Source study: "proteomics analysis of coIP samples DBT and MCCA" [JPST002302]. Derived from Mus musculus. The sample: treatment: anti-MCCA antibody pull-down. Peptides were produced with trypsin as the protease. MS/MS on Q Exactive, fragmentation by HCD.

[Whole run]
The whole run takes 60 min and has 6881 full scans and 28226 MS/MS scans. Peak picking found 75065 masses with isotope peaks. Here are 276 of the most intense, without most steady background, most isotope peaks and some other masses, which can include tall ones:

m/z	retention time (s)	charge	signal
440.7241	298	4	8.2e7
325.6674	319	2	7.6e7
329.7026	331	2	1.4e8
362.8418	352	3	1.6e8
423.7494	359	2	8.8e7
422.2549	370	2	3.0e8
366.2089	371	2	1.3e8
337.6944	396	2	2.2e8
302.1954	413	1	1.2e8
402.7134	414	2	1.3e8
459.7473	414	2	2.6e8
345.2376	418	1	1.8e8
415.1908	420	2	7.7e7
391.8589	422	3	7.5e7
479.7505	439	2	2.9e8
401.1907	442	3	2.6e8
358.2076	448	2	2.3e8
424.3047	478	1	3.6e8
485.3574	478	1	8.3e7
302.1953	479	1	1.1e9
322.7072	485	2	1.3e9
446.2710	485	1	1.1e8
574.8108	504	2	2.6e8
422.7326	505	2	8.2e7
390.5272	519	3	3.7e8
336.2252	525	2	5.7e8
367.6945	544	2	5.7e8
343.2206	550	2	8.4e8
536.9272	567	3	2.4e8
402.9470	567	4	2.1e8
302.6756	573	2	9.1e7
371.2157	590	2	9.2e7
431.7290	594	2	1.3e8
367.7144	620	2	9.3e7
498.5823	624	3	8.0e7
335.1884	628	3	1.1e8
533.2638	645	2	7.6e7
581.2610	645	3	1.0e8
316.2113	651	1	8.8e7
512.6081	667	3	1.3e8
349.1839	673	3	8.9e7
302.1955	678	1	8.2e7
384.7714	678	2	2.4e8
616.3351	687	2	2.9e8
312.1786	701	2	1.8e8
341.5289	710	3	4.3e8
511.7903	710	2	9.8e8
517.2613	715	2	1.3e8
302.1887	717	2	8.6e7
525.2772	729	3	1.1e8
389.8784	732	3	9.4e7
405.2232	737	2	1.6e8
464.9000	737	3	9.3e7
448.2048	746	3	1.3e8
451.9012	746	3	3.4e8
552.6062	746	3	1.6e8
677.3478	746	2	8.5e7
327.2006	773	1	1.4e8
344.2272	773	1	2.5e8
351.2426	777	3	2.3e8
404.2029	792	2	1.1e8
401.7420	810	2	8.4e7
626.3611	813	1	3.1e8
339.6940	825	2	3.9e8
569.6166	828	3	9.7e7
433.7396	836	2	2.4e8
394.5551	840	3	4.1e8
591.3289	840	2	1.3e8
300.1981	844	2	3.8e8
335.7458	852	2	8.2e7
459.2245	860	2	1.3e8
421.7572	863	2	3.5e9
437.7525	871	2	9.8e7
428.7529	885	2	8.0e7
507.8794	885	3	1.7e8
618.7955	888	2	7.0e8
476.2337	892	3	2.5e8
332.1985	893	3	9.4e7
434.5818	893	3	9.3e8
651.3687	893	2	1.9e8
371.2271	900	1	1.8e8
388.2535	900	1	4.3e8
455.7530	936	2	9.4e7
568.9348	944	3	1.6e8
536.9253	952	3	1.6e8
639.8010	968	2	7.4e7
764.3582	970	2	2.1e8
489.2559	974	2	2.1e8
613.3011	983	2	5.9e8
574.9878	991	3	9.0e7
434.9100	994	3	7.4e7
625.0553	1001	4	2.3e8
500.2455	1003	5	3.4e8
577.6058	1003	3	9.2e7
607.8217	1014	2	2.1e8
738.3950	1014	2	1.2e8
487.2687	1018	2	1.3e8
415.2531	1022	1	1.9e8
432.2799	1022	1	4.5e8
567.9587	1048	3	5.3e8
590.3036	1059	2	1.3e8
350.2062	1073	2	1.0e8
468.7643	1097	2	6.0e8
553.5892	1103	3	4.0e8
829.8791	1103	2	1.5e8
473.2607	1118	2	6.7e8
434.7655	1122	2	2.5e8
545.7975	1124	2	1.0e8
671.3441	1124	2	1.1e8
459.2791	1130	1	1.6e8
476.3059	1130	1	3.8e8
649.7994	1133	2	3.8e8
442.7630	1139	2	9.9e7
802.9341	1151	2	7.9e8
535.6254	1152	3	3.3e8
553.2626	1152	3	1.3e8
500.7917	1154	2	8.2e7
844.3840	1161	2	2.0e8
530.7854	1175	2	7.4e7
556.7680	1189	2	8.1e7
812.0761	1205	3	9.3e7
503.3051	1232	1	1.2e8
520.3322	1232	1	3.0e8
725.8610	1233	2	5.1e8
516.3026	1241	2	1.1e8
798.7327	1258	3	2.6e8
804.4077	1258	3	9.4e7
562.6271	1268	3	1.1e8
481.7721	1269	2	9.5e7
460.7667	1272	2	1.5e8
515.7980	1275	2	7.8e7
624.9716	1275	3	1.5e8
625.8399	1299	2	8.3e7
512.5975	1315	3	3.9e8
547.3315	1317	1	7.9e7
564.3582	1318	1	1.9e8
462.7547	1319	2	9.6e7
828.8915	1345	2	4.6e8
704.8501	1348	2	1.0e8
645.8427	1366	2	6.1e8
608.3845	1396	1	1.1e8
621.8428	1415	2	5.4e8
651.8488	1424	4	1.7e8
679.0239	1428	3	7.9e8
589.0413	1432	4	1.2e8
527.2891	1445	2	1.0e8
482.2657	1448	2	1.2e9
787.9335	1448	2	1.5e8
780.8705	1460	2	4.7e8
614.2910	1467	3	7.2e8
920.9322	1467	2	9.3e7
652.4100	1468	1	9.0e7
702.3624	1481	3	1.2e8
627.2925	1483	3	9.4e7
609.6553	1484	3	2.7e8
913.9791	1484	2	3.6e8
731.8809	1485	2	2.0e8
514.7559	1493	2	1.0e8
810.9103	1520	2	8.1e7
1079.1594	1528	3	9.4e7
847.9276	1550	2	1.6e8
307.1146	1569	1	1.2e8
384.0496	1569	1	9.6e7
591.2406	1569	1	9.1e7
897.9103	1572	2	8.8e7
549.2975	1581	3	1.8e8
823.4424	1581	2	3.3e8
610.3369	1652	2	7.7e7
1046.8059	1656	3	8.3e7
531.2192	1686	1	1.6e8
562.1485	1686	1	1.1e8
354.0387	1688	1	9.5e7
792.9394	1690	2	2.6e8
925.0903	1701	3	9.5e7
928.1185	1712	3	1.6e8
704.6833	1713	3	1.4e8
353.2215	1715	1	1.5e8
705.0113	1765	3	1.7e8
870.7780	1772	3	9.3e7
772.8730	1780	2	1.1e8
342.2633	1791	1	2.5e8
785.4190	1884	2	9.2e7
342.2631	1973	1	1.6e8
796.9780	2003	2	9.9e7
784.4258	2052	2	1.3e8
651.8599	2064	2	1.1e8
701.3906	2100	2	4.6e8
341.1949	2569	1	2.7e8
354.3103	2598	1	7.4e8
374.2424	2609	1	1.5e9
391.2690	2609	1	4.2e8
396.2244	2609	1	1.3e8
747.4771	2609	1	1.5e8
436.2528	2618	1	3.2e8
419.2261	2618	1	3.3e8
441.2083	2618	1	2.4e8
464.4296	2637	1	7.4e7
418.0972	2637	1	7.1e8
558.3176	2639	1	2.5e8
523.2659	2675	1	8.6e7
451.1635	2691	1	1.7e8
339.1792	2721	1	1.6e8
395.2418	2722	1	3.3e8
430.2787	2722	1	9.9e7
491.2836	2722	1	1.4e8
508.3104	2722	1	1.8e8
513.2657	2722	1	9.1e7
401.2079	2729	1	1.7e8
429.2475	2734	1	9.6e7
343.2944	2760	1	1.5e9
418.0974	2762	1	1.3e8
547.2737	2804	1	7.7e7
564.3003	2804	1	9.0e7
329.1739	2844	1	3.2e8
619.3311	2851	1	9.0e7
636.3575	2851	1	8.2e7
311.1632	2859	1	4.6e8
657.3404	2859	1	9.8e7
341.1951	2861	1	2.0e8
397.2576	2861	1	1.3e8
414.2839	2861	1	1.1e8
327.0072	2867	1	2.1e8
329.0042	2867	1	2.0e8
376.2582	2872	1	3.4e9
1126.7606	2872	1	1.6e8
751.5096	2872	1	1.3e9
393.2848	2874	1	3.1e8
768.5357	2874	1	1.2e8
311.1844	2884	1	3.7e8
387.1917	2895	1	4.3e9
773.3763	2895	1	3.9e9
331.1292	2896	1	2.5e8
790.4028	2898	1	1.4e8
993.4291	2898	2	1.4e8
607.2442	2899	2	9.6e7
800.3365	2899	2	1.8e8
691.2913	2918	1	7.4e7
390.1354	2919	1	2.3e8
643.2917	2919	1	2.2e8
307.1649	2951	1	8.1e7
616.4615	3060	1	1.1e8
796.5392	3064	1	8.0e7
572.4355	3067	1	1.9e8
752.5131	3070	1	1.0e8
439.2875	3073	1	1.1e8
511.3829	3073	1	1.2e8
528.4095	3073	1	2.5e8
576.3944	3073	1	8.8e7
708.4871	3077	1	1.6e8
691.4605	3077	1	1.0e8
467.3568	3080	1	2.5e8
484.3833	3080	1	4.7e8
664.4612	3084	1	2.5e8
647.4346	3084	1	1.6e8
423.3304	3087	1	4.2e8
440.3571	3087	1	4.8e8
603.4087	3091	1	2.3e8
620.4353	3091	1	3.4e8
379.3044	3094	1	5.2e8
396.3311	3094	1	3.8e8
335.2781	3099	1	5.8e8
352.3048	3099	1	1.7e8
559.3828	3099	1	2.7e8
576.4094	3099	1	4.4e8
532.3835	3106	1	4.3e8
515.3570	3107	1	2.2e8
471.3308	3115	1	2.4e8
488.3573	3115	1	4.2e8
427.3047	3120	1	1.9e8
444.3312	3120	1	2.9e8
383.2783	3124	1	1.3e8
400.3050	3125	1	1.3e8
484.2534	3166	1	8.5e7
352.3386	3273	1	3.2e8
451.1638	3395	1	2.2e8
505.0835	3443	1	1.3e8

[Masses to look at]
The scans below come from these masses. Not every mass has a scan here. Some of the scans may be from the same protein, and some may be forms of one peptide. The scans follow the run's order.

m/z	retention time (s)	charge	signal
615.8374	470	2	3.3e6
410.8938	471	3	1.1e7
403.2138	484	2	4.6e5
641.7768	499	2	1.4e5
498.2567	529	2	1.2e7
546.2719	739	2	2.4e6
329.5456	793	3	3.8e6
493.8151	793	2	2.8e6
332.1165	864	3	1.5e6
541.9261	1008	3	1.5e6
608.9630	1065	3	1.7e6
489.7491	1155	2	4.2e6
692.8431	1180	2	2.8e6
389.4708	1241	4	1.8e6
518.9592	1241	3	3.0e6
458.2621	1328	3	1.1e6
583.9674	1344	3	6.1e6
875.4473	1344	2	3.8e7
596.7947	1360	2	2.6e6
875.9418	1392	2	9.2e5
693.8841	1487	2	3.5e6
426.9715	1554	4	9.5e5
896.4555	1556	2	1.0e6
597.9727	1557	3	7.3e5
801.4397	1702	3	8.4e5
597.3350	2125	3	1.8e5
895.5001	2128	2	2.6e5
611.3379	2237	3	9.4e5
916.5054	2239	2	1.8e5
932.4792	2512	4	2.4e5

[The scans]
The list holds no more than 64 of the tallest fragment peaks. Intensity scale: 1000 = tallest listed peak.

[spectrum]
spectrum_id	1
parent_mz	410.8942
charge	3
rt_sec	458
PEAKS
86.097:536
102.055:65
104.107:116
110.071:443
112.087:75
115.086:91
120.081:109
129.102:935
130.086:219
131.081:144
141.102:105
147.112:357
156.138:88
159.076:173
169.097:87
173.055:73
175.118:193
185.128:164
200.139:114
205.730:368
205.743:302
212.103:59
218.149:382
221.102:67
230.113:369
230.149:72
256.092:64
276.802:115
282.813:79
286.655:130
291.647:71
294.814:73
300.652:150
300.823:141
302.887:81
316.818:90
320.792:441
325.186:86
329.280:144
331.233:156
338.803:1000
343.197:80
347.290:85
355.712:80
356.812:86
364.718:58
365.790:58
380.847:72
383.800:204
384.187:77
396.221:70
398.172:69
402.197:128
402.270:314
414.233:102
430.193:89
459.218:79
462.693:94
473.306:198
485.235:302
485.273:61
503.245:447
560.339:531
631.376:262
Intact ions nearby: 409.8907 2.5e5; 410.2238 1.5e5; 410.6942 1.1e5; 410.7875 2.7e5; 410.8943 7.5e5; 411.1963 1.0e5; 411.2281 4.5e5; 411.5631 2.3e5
Top hit: TKGDTPASAALAK, probability 99%
Peak labels:
129.102 y1-H2O
86.097 imm(L/I)
560.339 y6
503.245 b5
218.149 y2
230.113 internal ASA
147.112 y1
402.270 y4
485.235 b5-H2O
631.376 y7
130.086 y1-NH3
473.306 y5
331.233 y3
300.652 b6++
402.197 b4
200.139 y2-H2O
343.197 internal SAAL
355.712 y8-H2O++
384.187 b4-H2O
230.149 b2
291.647 b6-H2O++
212.103 internal ASA-H2O
364.718 y8++

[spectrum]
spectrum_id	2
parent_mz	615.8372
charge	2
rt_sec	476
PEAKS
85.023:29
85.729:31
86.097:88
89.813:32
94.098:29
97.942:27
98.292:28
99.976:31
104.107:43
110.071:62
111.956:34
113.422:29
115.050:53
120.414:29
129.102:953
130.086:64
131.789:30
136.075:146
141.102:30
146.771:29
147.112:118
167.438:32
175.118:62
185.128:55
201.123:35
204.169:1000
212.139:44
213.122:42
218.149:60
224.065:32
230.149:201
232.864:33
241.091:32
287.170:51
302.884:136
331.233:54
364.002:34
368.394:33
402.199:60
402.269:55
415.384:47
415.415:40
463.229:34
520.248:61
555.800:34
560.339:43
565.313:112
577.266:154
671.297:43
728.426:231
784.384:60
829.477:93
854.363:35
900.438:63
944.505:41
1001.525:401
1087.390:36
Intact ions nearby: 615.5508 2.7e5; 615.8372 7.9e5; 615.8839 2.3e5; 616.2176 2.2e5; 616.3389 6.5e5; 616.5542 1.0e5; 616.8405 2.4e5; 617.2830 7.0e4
The same neutral mass as scan 1, in a different charge state and at about the same time. Shared peaks include scan 1's b2, b4, y1, y2, y3, y4 and y6.
Top hit: TKGDTPASAALAK, probability 99%
Peak labels:
129.102 y1-H2O
1001.525 y11
728.426 y8
230.149 b2
147.112 y1
565.313 y12++
829.477 y9
86.097 imm(L/I)
130.086 y1-NH3
900.438 b10
218.149 y2
402.199 b4
402.269 y4
331.233 y3
287.170 b3
212.139 b2-H2O
560.339 y6
213.122 b2-NH3
944.505 y10
201.123 y2-NH3

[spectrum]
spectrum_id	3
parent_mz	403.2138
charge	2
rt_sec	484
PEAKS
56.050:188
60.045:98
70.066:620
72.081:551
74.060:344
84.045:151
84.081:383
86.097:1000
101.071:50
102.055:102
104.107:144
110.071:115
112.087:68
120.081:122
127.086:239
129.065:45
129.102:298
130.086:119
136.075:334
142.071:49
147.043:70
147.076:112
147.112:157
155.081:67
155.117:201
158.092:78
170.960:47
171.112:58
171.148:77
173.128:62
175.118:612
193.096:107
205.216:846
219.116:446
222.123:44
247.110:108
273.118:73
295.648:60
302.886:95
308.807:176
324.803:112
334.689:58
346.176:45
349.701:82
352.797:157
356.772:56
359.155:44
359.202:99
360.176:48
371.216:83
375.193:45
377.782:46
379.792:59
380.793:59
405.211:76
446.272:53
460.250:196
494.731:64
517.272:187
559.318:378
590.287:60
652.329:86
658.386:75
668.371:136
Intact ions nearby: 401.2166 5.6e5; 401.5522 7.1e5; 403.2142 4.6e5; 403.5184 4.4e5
Top hit: M(ox)VVAVDR, probability 95%
Peak labels:
175.118 y1
72.081 imm(V)
219.116 a2
559.318 y5
460.250 y4
247.110 b2
371.216 parent-CH4SO++
158.092 y1-NH3
658.386 y6
273.118 y2-NH3
112.087 imm(R-NH3)
346.176 b3

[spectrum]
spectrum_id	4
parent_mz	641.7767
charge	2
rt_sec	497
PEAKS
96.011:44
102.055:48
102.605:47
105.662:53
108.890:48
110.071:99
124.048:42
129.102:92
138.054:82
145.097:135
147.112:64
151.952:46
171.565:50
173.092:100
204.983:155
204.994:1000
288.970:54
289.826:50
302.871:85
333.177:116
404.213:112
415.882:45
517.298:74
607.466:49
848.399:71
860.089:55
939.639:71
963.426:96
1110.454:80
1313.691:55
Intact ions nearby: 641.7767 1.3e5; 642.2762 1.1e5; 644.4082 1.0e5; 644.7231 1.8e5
Top hit: TAM(ox)DN(deam)SEIAGEK, probability 95%
Peak labels:
145.097 a2
333.177 y3
404.213 y4
173.092 b2
963.426 y9
129.102 y1-H2O
1110.454 y10
517.298 y5
848.399 y8
147.112 y1
102.055 imm(E)

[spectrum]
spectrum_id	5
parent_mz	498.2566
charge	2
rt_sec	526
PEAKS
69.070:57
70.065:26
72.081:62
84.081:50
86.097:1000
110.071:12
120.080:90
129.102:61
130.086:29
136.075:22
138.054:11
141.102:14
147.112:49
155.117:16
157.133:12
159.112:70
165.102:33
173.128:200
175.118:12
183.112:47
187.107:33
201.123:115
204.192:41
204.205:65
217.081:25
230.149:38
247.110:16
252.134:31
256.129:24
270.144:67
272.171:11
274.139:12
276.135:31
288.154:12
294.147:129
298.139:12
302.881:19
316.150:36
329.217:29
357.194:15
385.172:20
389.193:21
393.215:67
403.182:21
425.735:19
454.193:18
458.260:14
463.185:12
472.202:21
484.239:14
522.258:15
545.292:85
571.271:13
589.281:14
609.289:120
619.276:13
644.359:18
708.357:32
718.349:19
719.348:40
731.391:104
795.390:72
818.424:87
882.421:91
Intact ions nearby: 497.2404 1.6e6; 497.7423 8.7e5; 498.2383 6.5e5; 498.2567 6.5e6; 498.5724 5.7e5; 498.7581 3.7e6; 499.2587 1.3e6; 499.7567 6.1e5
Top hit: ISSVSEVM(ox)K, probability 99%
Peak labels:
86.097 imm(L/I)
173.128 a2
294.147 y2
609.289 y5
201.123 b2
731.391 y7-CH4SO
882.421 y8
818.424 y8-CH4SO
545.292 y5-CH4SO
795.390 y7
159.112 internal SV-CO
270.144 b3-H2O
393.215 y3
72.081 imm(V)
129.102 y1-H2O
84.081 imm(K-NH3)
147.112 y1
183.112 b2-H2O
230.149 y2-CH4SO
316.150 internal VSE
187.107 internal SV
708.357 y6
276.135 y2-H2O
130.086 y1-NH3
329.217 y3-CH4SO
217.081 internal SE
256.129 internal SSV-H2O
403.182 internal SVSE
389.193 y7-H2O++
644.359 y6-CH4SO
247.110 internal VM(ox)
522.258 y4
458.260 y4-CH4SO
463.185 internal SEVM(ox)
274.139 internal SSV
298.139 internal VSE-H2O
288.154 b3

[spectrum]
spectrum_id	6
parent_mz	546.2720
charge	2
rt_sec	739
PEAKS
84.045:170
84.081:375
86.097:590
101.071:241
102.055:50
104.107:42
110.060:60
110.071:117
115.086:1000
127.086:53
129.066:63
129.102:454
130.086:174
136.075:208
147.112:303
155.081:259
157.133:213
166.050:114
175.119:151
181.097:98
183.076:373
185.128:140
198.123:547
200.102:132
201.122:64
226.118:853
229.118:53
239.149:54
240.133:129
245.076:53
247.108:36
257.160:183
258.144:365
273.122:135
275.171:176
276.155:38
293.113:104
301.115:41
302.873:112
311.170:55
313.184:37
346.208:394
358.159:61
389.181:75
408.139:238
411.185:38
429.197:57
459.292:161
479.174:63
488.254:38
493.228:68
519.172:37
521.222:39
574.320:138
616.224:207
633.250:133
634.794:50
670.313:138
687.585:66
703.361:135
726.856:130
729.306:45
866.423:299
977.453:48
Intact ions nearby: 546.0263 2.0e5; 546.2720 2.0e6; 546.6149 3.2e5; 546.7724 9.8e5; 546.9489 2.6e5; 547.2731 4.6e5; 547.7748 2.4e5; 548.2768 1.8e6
Top hit: (+26)-AQYEDIAQK, probability 90%
Peak labels:
226.118 b2
86.097 imm(L/I)
198.123 a2
129.102 y1-H2O
346.208 y3
84.081 imm(K-NH3)
258.144 y2-NH3
147.112 y1
866.423 y7
101.071 imm(Q)
408.139 internal YED
157.133 internal IA-CO
136.075 imm(Y)
616.224 b5-NH3
257.160 y2-H2O
275.171 y2
130.086 y1-NH3
84.045 imm(E-H2O)
459.292 y4
185.128 internal IA
574.320 y5
703.361 y6
633.250 b5
200.102 internal AQ
293.113 internal YE
389.181 b3
201.122 internal DI-CO
358.159 internal EDI
429.197 internal EDIA
229.118 internal DI
245.076 internal ED
102.055 imm(E)
977.453 y8-NH3
729.306 b6-NH3
521.222 internal YEDI
313.184 internal IAQ

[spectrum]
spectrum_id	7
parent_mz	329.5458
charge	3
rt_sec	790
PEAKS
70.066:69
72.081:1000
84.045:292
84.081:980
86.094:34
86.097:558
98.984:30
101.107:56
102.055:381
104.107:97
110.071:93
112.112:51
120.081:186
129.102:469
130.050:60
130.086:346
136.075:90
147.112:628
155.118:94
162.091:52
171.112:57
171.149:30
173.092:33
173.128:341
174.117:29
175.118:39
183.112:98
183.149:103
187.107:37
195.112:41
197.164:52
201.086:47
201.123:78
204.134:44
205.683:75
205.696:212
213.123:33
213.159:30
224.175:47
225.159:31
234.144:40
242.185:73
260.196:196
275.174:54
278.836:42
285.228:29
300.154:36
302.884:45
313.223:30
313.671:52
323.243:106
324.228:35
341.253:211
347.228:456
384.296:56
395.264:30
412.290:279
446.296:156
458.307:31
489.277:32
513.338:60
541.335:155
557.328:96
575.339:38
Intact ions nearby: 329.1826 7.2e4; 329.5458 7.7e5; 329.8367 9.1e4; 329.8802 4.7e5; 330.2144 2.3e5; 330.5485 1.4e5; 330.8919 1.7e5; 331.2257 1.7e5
Top hit: KLVAEVSLK, probability 99%
Peak labels:
72.081 imm(V)
84.081 imm(K-NH3)
147.112 y1
86.097 imm(L/I)
129.102 y1-H2O
347.228 y3
102.055 imm(E)
130.086 y1-NH3
173.128 internal SL-CO
84.045 imm(E-H2O)
412.290 b4
341.253 b3
260.196 y2
446.296 y4
541.335 b5
323.243 b3-H2O
183.112 internal SL-H2O
557.328 y5-H2O
201.123 internal SL
242.185 b2
513.338 a5
171.112 internal VA
101.107 a1
384.296 a4
224.175 b2-H2O
201.086 internal AE
575.339 y5
187.107 internal VS
300.154 internal VAE
324.228 b3-NH3
173.092 internal AE-CO
225.159 b2-NH3
395.264 b4-NH3
213.159 internal LV
174.117 y3++

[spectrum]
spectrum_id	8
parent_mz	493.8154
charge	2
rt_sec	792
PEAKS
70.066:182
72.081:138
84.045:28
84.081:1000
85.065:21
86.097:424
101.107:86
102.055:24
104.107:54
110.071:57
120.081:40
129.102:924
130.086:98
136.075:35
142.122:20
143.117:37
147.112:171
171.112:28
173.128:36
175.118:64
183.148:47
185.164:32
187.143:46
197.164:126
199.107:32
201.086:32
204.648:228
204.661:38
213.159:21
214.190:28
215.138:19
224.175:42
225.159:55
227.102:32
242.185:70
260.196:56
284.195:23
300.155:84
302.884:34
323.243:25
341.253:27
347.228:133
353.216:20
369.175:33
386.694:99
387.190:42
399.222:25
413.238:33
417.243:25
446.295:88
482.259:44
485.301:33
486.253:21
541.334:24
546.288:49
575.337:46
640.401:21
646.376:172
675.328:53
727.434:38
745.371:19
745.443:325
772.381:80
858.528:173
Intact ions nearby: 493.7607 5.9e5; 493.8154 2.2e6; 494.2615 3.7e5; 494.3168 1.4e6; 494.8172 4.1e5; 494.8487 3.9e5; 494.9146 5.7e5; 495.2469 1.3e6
Same neutral mass as scan 7, in a different charge state and at about the same time. The peaks in common include scan 7's b2, b3, b5, y1, y2, y3, y4 and y5.
Top hit: KLVAEVSLK, probability 99%
Peak labels:
84.081 imm(K-NH3)
129.102 y1-H2O
86.097 imm(L/I)
745.443 y7
858.528 y8
646.376 y6
147.112 y1
72.081 imm(V)
347.228 y3
130.086 y1-NH3
446.295 y4
101.107 a1
300.155 internal VAE
242.185 b2
260.196 y2
225.159 b2-NH3
575.337 y5
224.175 b2-H2O
727.434 b7
413.238 internal LVAE
485.301 parent-NH3++
214.190 a2
84.045 imm(E-H2O)
341.253 b3
399.222 internal VAEV
323.243 b3-H2O
102.055 imm(E)
541.334 b5
284.195 internal LVA
640.401 b6
215.138 y4-NH3++

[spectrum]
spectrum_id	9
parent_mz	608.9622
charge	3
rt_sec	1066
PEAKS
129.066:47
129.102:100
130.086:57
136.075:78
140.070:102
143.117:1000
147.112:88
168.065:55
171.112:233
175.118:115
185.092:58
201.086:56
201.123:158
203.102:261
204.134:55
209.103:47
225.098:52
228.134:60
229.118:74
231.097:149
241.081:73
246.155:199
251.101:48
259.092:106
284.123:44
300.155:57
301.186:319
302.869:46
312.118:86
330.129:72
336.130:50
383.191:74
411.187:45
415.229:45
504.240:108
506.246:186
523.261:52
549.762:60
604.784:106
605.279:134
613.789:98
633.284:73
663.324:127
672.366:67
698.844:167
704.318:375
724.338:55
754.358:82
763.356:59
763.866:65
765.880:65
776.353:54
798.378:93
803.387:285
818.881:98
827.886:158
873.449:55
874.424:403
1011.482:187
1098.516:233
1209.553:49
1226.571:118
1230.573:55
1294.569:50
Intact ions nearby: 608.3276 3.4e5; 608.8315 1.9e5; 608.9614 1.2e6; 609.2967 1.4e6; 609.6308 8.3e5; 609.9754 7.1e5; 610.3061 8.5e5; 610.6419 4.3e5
Top hit: GIEQ(deam)AVQSHAVAEEEAR, probability 99%
Peak labels:
143.117 a2
874.424 y8
704.318 y6
803.387 y7
171.112 b2
1098.516 y10
246.155 y2
1011.482 y9
506.246 y9++
698.844 y13++
827.886 y15++
231.097 internal EQ(deam)-CO
605.279 y11-NH3++
663.324 y12++
1226.571 y11
175.118 y1
504.240 y4
259.092 internal EQ(deam)
604.784 y11-H2O++
818.881 y15-H2O++
613.789 y11++
312.118 internal EQ(deam)A-H2O
754.358 y14-H2O++
241.081 internal EQ(deam)-H2O
633.284 y5
330.129 internal EQ(deam)A
549.762 y10++
228.134 internal VQ
763.356 y14++
300.155 b3
201.086 internal Q(deam)A
225.098 internal SH
1209.553 y11-NH3
209.103 internal HA
411.187 b4-H2O

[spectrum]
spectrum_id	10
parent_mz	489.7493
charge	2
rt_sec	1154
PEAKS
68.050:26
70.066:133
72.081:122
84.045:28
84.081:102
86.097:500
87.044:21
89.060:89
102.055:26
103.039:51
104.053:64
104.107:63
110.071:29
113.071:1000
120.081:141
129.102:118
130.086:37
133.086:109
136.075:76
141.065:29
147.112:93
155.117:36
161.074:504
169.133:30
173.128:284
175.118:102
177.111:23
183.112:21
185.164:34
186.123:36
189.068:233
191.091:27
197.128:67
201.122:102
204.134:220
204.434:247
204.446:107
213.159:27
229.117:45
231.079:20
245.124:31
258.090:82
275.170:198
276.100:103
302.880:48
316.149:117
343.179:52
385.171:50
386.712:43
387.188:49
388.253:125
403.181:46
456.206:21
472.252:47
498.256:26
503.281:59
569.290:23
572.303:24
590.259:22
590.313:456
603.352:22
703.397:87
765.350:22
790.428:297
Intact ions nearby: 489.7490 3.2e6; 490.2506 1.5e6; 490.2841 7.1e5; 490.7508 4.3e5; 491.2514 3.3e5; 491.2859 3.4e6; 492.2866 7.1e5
Top hit: GMSISDLAGK, probability 99%
Peak labels:
161.074 a2
86.097 imm(L/I)
590.313 y6
790.428 y8
173.128 internal SI-CO
189.068 b2
204.134 y2
275.170 y3
388.253 y4
129.102 y1-H2O
316.149 internal ISD
276.100 b3
84.081 imm(K-NH3)
201.122 internal SI
147.112 y1
703.397 y7
258.090 b3-H2O
104.053 imm(M)
503.281 y5
387.188 internal SDLA
403.181 internal SISD
229.117 internal DL
386.712 y8-H2O++
130.086 y1-NH3
186.123 y2-H2O
572.303 y6-H2O
183.112 internal SI-H2O

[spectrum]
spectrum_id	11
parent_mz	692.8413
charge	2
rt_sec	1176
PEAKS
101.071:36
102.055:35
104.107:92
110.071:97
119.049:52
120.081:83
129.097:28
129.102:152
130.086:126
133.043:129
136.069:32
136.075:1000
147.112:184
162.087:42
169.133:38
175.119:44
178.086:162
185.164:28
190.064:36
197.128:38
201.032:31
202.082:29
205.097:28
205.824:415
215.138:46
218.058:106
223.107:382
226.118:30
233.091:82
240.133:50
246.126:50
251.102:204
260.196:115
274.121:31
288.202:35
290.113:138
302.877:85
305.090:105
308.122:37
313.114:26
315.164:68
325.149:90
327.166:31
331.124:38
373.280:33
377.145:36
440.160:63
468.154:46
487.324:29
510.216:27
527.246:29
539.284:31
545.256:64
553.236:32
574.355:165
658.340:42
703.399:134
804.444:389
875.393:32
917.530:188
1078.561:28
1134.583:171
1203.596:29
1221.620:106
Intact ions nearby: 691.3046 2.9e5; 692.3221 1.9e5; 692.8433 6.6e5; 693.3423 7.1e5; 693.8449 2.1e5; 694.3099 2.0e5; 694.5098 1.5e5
Top hit: YSGC(cam)LTESNLIK, probability 99%
Peak labels:
136.075 imm(Y)
804.444 y7
223.107 a2
251.102 b2
917.530 y8
147.112 y1
1134.583 y10
574.355 y5
129.102 y1-H2O
290.113 b3-H2O
703.399 y6
133.043 imm(C(cam))
130.086 y1-NH3
260.196 y2
218.058 internal GC(cam)
1221.620 y11
305.090 internal SGC(cam)
233.091 b2-H2O
315.164 internal SNL
440.160 a4
246.126 internal C(cam)L-CO
215.138 internal LT
468.154 b4
331.124 internal ESN
197.128 internal LT-H2O
308.122 b3
190.064 internal GC(cam)-CO
102.055 imm(E)
373.280 y3
274.121 internal C(cam)L
539.284 y9++
202.082 internal SN
1203.596 y11-H2O
487.324 y4
313.114 internal ESN-H2O

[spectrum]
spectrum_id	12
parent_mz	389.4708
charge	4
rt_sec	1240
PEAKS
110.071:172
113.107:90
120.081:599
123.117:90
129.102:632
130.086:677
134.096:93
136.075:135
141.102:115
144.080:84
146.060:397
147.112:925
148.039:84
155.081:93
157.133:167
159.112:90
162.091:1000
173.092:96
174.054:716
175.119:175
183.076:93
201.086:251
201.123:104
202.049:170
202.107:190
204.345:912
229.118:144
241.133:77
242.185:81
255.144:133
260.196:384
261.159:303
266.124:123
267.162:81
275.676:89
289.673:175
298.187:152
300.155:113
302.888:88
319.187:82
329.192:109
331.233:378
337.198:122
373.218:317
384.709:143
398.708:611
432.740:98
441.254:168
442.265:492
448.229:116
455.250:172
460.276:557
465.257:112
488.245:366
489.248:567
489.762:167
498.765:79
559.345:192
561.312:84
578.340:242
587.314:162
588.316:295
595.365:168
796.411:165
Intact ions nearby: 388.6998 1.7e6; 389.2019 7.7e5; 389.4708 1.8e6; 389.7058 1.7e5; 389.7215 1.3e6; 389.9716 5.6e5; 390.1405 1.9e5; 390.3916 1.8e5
Top hit: KAHQLW(diox)LSVEALK, probability 90%
Peak labels:
147.112 y1
130.086 y1-NH3
129.102 y1-H2O
398.708 b6++
460.276 y4
442.265 y4-H2O
260.196 y2
331.233 y3
578.340 b5
559.345 y5
289.673 b5++
455.250 b7++
110.071 imm(H)
489.762 b8-H2O++
796.411 b6
337.198 b3
448.229 b4-NH3
300.155 internal VEA
465.257 b4
561.312 b5-NH3
319.187 b3-H2O
242.185 y2-H2O
498.765 b8++

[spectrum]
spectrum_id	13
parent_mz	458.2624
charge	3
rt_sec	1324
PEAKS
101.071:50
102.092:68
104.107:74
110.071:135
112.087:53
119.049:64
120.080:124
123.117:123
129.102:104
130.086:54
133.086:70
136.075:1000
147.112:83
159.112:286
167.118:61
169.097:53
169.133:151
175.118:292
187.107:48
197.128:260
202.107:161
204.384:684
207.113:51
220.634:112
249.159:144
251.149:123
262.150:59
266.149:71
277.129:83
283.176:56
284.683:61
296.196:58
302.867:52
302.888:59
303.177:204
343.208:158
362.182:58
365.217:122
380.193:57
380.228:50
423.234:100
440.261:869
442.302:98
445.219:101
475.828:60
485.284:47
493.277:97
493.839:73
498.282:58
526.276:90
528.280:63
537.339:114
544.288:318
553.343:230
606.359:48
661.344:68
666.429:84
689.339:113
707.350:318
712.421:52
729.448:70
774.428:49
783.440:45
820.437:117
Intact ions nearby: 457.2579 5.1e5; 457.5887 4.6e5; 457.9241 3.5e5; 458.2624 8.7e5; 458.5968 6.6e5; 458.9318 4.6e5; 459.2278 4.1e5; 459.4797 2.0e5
Top hit: (ac)-HPPAVYLLPPAR, probability 60%
Peak labels:
136.075 imm(Y)
440.261 y4
544.288 b5
707.350 b6
175.118 y1
553.343 y5
343.208 y3
110.071 imm(H)
365.217 internal PPAV
820.437 b7
689.339 b6-H2O
220.634 y4++
445.219 b4
423.234 y4-NH3
526.276 b5-H2O
666.429 y6
277.129 b2
266.149 internal PPA
528.280 internal PPAVY
112.087 imm(R-NH3)
169.097 internal PA

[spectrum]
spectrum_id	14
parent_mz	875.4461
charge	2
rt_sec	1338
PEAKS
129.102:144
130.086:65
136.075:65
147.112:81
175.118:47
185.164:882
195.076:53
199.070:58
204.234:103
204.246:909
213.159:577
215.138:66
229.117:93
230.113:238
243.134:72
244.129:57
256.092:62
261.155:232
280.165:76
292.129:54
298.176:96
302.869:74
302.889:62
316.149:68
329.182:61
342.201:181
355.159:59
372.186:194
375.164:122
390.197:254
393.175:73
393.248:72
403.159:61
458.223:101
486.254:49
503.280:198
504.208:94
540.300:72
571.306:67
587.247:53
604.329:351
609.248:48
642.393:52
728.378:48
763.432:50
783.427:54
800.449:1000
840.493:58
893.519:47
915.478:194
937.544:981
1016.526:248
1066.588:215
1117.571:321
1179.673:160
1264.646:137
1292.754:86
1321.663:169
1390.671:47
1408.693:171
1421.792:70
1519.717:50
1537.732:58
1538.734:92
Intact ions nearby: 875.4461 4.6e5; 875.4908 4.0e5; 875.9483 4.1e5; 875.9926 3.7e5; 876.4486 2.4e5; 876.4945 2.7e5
Top hit: LVESGFTTDPVTIENK, probability 99%
Peak labels:
800.449 y7
185.164 a2
213.159 b2
604.329 y5
1117.571 y10
390.197 y3
1016.526 y9
261.155 y2
503.280 y4
372.186 y3-H2O
915.478 y8
342.201 b3
1408.693 y13
1321.663 y12
129.102 y1-H2O
1264.646 y11
298.176 internal PVT
229.117 internal VE
1538.734 y14 13C
147.112 y1
280.165 internal PVT-H2O
393.175 internal SGFT
540.300 internal PVTIE
243.134 internal IE
316.149 internal VES
215.138 internal TI
130.086 y1-NH3
1537.732 y14
244.129 y2-NH3
292.129 internal SGF
783.427 y7-NH3
1519.717 y14-H2O
486.254 b5
1390.671 y13-H2O
Probable second peptide in the scan: TQVELLEPPTPELKR, charge 2, m/z 875.49; its peaks: y1 175.118, b2 230.113, b3 329.182, b4 458.223, b5 571.306, y5 642.393, y7 840.493, y8 937.544, y9 1066.588, y10 1179.673, y11 1292.754, y12 1421.792

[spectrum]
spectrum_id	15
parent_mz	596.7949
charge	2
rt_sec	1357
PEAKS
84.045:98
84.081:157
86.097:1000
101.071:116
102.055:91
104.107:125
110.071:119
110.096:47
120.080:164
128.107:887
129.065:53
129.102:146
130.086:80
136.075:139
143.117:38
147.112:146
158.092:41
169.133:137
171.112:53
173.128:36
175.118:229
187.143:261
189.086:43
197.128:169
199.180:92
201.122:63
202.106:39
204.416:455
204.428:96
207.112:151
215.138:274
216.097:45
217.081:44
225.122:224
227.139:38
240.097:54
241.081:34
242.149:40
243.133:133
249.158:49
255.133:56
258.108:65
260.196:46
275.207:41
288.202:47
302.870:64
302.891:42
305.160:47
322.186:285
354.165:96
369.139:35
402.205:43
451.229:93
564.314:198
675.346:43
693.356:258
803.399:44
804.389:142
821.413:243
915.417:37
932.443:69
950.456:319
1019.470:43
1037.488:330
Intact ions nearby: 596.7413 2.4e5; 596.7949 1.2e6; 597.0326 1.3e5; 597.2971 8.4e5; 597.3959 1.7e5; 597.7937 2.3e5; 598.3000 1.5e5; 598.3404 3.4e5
Top hit: (ac)-LSEQELEFR, probability 85%
Peak labels:
86.097 imm(L/I)
128.107 a1
1037.488 y8
950.456 y7
322.186 y2
215.138 a2
693.356 y5
821.413 y6
175.118 y1
225.122 b2-H2O
564.314 y4
120.080 imm(F)
804.389 y6-NH3
243.133 b2
101.071 imm(Q)
84.045 imm(E-H2O)
354.165 b3-H2O
451.229 y3
102.055 imm(E)
932.443 y7-H2O
258.108 internal EQ
240.097 internal EQ-H2O
305.160 y2-NH3
217.081 internal SE
803.399 y6-H2O
402.205 y6-H2O++
675.346 y5-H2O
189.086 internal SE-CO
1019.470 y8-H2O
158.092 y1-NH3

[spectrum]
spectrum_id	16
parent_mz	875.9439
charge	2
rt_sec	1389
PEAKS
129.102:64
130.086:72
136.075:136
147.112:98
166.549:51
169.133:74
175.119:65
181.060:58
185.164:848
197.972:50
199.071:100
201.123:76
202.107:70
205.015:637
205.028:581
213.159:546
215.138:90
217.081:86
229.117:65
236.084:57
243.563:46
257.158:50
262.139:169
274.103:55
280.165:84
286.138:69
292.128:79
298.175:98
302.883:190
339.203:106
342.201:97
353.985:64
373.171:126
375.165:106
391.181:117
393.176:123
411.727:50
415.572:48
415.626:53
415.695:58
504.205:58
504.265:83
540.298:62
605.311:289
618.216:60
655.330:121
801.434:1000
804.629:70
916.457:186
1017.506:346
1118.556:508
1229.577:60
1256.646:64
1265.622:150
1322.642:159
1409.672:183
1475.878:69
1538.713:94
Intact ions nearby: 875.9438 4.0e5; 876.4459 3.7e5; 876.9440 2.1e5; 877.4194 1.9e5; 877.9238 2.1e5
Compared with scan 14, the neutral mass is about 1.00 Da heavier. The peaks in common include that scan's b2, b3 and y1. Shifted by that mass: scan 14's y4 to 504.265, y5 to 605.311, y7 to 801.434, y8 to 916.457, y9 to 1017.506.
Top hit: LVESGFTTDPVTIEN(deam)K, probability 99%
Peak labels:
801.434 y7
185.164 a2
213.159 b2
1118.556 y10
1017.506 y9
605.311 y5
916.457 y8
1409.672 y13
262.139 y2
1322.642 y12
1265.622 y11
373.171 y3-H2O
393.176 internal SGFT
655.330 internal PVTIEN(deam)
391.181 y3
199.071 internal ES-H2O
147.112 y1
298.175 internal PVT
342.201 b3
1538.713 y14
215.138 internal TI
217.081 internal ES
280.165 internal PVT-H2O
504.265 y4
292.128 internal SGF
201.123 internal VT
130.086 y1-NH3
229.117 internal VE
129.102 y1-H2O
540.298 internal PVTIE
274.103 internal ESG

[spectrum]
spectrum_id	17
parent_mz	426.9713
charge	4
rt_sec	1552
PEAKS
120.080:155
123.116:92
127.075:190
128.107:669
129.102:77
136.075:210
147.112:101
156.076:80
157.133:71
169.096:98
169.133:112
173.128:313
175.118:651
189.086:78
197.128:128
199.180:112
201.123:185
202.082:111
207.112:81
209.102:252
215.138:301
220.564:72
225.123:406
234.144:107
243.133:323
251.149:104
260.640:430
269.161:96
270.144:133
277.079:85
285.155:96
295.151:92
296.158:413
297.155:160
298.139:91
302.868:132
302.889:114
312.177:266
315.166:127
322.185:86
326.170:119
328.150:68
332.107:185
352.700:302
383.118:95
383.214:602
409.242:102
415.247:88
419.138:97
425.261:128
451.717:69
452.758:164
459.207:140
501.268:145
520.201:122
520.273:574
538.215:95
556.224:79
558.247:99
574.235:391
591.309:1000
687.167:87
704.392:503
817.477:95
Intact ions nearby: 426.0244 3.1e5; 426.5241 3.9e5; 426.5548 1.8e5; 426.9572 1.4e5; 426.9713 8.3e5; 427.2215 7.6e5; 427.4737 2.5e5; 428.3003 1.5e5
Top hit: (ac)-LSTDDLNSLIAHAHR, probability 85%
Peak labels:
591.309 y5
128.107 a1
175.118 y1
383.214 y3
520.273 y4
704.392 y6
260.640 y4++
296.158 y5++
225.123 b2-H2O
574.235 b5
243.133 b2
173.128 internal SL-CO
352.700 y6++
215.138 a2
312.177 y2
209.102 internal AH
201.123 internal SL
332.107 internal TDD
452.758 y8++
297.155 internal LNS-H2O
501.268 y9-NH3++
459.207 b4
315.166 internal LNS
326.170 b3-H2O
202.082 internal NS
409.242 y7++
419.138 internal STDD
817.477 y7
295.151 y2-NH3
322.185 internal IAH
556.224 b5-H2O
189.086 internal ST

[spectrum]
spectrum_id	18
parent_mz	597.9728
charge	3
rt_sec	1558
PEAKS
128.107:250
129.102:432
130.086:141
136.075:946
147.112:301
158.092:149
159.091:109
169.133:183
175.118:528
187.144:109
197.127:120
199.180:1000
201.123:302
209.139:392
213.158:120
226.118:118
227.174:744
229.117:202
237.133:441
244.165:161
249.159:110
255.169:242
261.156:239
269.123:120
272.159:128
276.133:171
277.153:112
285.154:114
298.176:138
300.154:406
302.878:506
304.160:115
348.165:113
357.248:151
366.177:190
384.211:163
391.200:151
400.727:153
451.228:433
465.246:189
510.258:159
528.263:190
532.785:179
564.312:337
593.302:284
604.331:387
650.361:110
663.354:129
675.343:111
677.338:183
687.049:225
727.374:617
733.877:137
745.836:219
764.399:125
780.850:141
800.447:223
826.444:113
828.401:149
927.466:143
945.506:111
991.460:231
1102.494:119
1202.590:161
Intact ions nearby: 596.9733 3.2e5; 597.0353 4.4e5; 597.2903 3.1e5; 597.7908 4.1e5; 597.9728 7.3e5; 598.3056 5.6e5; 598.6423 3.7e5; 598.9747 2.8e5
Relative to scan 14, this peptide measures about 42.02 Da heavier. Shared peaks include scan 14's y1, y2, y5 and y7. Shifted by that mass: scan 14's b3 to 384.211, b5 to 528.263.
Top hit: (ac)-LVESGFTTDPVTIENK, probability 90%
Peak labels:
227.174 a2
129.102 y1-H2O
604.331 y5
147.112 y1
128.107 a1
255.169 b2
261.156 y2
800.447 y7
528.263 b5
384.211 b3
510.258 b5-H2O
400.727 y7++
130.086 y1-NH3
298.176 internal PVT

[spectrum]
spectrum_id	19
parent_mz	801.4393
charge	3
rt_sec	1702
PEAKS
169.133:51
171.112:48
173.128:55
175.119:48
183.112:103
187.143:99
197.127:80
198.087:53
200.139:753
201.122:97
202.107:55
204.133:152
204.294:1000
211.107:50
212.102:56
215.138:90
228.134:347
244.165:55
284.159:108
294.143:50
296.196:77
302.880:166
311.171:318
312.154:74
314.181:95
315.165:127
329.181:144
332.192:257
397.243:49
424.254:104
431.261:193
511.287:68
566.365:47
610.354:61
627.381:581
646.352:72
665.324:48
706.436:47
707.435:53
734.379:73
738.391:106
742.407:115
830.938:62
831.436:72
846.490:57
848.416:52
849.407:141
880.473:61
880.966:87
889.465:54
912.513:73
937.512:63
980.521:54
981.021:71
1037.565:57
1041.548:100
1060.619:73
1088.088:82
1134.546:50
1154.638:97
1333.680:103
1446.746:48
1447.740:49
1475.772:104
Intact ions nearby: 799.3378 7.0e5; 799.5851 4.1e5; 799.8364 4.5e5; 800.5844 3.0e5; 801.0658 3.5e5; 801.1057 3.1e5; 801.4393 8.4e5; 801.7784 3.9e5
Top hit: NITLSLVAN(deam)PSHLEAVDPVVQGK, probability 70%; NITLSLVANPSHLEAVDPVVQGK as its M+1 isotope, probability 20%
Peak labels, assuming the first:
200.139 a2
627.381 y6
228.134 b2
311.171 b3-H2O
332.192 y3
431.261 y4
204.133 y2
329.181 b3
315.165 y3-NH3
742.407 y7
738.391 y14++
424.254 b4-H2O
1475.772 y14
183.112 internal LS-H2O
1041.548 y10
187.143 internal IT-CO
201.122 internal LS
1154.638 y11
314.181 y3-H2O
215.138 internal IT
880.966 y17++
1088.088 y21++
197.127 internal PV
296.196 internal PVV
312.154 b3-NH3
912.513 y9
831.436 y16++
646.352 y12++
981.021 y19++
511.287 b5-H2O
937.512 y18++
830.938 b16++
610.354 y6-NH3
1037.565 y20++
173.128 internal LS-CO
169.133 internal PV-CO
211.107 b2-NH3
171.112 internal VA

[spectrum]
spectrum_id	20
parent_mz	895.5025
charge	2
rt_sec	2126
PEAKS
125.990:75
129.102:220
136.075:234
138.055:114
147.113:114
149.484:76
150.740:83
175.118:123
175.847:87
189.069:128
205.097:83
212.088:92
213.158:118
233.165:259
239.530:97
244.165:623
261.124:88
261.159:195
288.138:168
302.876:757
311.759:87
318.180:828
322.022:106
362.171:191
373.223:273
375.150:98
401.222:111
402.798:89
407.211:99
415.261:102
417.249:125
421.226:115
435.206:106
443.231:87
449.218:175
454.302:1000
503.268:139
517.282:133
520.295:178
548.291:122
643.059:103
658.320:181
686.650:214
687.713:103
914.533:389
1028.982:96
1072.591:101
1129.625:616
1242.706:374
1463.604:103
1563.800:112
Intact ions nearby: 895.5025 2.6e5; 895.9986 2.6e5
Top hit: LFGMVLGSAPYTVPLPK, probability 99%
Peak labels:
454.302 y4
318.180 b3
244.165 y2
1129.625 y11
914.533 y8
1242.706 y12
233.165 a2
136.075 imm(Y)
129.102 y1-H2O
261.159 b2
362.171 internal PYT
520.295 a5
449.218 b4
288.138 internal GMV
189.069 internal GM
548.291 b5
213.158 internal VL
421.226 a4
147.113 y1
401.222 internal GMVL
435.206 internal FGMV
261.124 internal PY
205.097 internal FG

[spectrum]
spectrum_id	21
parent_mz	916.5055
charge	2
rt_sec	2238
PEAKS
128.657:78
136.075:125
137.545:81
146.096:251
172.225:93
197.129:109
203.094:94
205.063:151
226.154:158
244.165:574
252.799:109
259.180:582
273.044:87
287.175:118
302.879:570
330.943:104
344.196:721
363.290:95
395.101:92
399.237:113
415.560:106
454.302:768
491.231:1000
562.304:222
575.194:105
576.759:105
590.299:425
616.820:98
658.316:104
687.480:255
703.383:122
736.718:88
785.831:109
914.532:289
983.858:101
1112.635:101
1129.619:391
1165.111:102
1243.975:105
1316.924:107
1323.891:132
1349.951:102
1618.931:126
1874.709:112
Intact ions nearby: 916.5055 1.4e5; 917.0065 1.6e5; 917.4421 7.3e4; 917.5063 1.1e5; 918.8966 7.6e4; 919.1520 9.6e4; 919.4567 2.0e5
Compared with scan 20, this peptide measures about 42.01 Da heavier. Shared peaks include scan 20's y2, y4, y8 and y11. Moved by the same mass: that scan's b4 to 491.231, b5 to 590.299.
Top hit: (+26)-LFGM(ox)VLGSAPYTVPLPK, probability 90%
Peak labels:
491.231 b4
454.302 y4
344.196 b3
259.180 a2
244.165 y2
590.299 b5
1129.619 y11
914.532 y8
562.304 a5
226.154 y2-H2O
205.063 internal GM(ox)
136.075 imm(Y)
703.383 b6
287.175 b2
197.129 internal VP

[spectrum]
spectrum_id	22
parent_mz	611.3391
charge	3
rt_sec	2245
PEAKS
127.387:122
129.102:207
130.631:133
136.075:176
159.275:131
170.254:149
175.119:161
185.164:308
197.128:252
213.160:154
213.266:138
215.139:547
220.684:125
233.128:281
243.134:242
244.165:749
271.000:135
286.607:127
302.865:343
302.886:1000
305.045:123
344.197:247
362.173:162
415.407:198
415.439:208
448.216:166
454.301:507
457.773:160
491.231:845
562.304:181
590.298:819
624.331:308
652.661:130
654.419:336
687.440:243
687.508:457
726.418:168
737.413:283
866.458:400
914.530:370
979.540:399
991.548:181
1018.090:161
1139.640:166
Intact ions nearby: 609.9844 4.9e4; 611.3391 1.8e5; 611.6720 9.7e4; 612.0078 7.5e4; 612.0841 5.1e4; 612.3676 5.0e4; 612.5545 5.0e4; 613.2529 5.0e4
Top hit: (+26)-LFGM(ox)VLGSAPYTVPLPK, probability 40%
Peak labels:
491.231 b4
590.298 b5
244.165 y2
454.301 y4
914.530 y8
654.419 y6
344.197 b3
129.102 y1-H2O
562.304 a5
136.075 imm(Y)
457.773 y8++

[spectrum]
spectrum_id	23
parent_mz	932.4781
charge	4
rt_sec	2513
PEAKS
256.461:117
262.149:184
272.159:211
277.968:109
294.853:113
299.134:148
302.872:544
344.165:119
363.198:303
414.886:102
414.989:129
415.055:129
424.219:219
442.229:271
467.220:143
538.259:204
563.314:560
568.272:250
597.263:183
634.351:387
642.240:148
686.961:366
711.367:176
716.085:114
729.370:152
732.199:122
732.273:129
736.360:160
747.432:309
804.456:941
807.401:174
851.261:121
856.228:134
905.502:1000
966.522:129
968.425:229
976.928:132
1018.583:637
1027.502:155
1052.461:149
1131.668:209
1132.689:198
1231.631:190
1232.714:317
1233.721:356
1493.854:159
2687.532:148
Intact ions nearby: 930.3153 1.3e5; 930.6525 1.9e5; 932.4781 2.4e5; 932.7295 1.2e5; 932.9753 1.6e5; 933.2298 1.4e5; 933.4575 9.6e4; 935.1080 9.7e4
Top hit: SLASTPTAPSNPAAPDNAAQEELM(ox)ITLITGLASLTSR as its M+1 isotope, probability 85%
Peak labels:
905.502 y9
804.456 y8
1018.583 y10
563.314 y5
634.351 y6
1233.721 y12 13C
1232.714 y12
747.432 y7
363.198 y3
442.229 b5-H2O
568.272 internal PTAPSN
272.159 b3
1131.668 y11
538.259 internal PSNPAA
262.149 y2
597.263 internal PDNAAQ
711.367 b8-H2O
1027.502 b11
729.370 b8
299.134 internal PSN
467.220 internal PSNPA

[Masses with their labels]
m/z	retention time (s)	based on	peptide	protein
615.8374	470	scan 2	TKGDTPASAALAK	a variant or close relative of Immt
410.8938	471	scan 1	TKGDTPASAALAK	a variant or close relative of Immt
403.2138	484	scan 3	M(ox)VVAVDR	Mylk3
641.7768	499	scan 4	TAM(ox)DN(deam)SEIAGEK	Immt
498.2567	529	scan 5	ISSVSEVM(ox)K	Immt
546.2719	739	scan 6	(+26)-AQYEDIAQK	KRT1 of Homo sapiens (or a close relative), a contaminant
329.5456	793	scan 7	KLVAEVSLK	Tgm2
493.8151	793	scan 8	KLVAEVSLK	Tgm2
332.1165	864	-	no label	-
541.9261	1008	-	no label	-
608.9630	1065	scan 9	GIEQ(deam)AVQSHAVAEEEAR	Immt
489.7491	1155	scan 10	GMSISDLAGK	Immt
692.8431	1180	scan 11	YSGC(cam)LTESNLIK	Tgm2
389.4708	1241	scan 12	KAHQLW(diox)LSVEALK	Immt
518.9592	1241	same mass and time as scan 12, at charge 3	KAHQLW(diox)LSVEALK	Immt
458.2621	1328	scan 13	(ac)-HPPAVYLLPPAR (uncertain)	Ighm, if the peptide is right
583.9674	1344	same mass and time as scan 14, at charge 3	LVESGFTTDPVTIENK	Ighm
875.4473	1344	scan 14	LVESGFTTDPVTIENK	Ighm
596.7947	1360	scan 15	(ac)-LSEQELEFR	Immt
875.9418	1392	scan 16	LVESGFTTDPVTIEN(deam)K	Ighm
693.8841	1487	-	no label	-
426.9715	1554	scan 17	(ac)-LSTDDLNSLIAHAHR	Immt
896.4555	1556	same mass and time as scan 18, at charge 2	(ac)-LVESGFTTDPVTIENK	Ighm
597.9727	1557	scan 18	(ac)-LVESGFTTDPVTIENK	Ighm
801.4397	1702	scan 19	NITLSLVAN(deam)PSHLEAVDPVVQGK (uncertain)	Ogdhl
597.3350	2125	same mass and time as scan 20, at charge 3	LFGMVLGSAPYTVPLPK	Immt
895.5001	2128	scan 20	LFGMVLGSAPYTVPLPK	Immt
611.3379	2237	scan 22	(+26)-LFGM(ox)VLGSAPYTVPLPK (only a guess)	Immt, if the peptide is right
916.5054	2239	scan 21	(+26)-LFGM(ox)VLGSAPYTVPLPK	Immt
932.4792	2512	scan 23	SLASTPTAPSNPAAPDNAAQEELM(ox)ITLITGLASLTSR as its M+1 isotope	Mfn1

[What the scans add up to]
- Scans 1, 2, 4, 5, 9, 10, 12, 15, 17, 20 and 21: 9 peptides of MICOS complex subunit Mic60 (Immt, Q8CAQ8) or of its close relatives. Scan 22 may belong here too.
- Scans 7, 8 and 11: 2 peptides of Protein-glutamine gamma-glutamyltransferase 2 (Tgm2, P21981). These scans cover residues 550-561 and 601-609 of its 686 residues.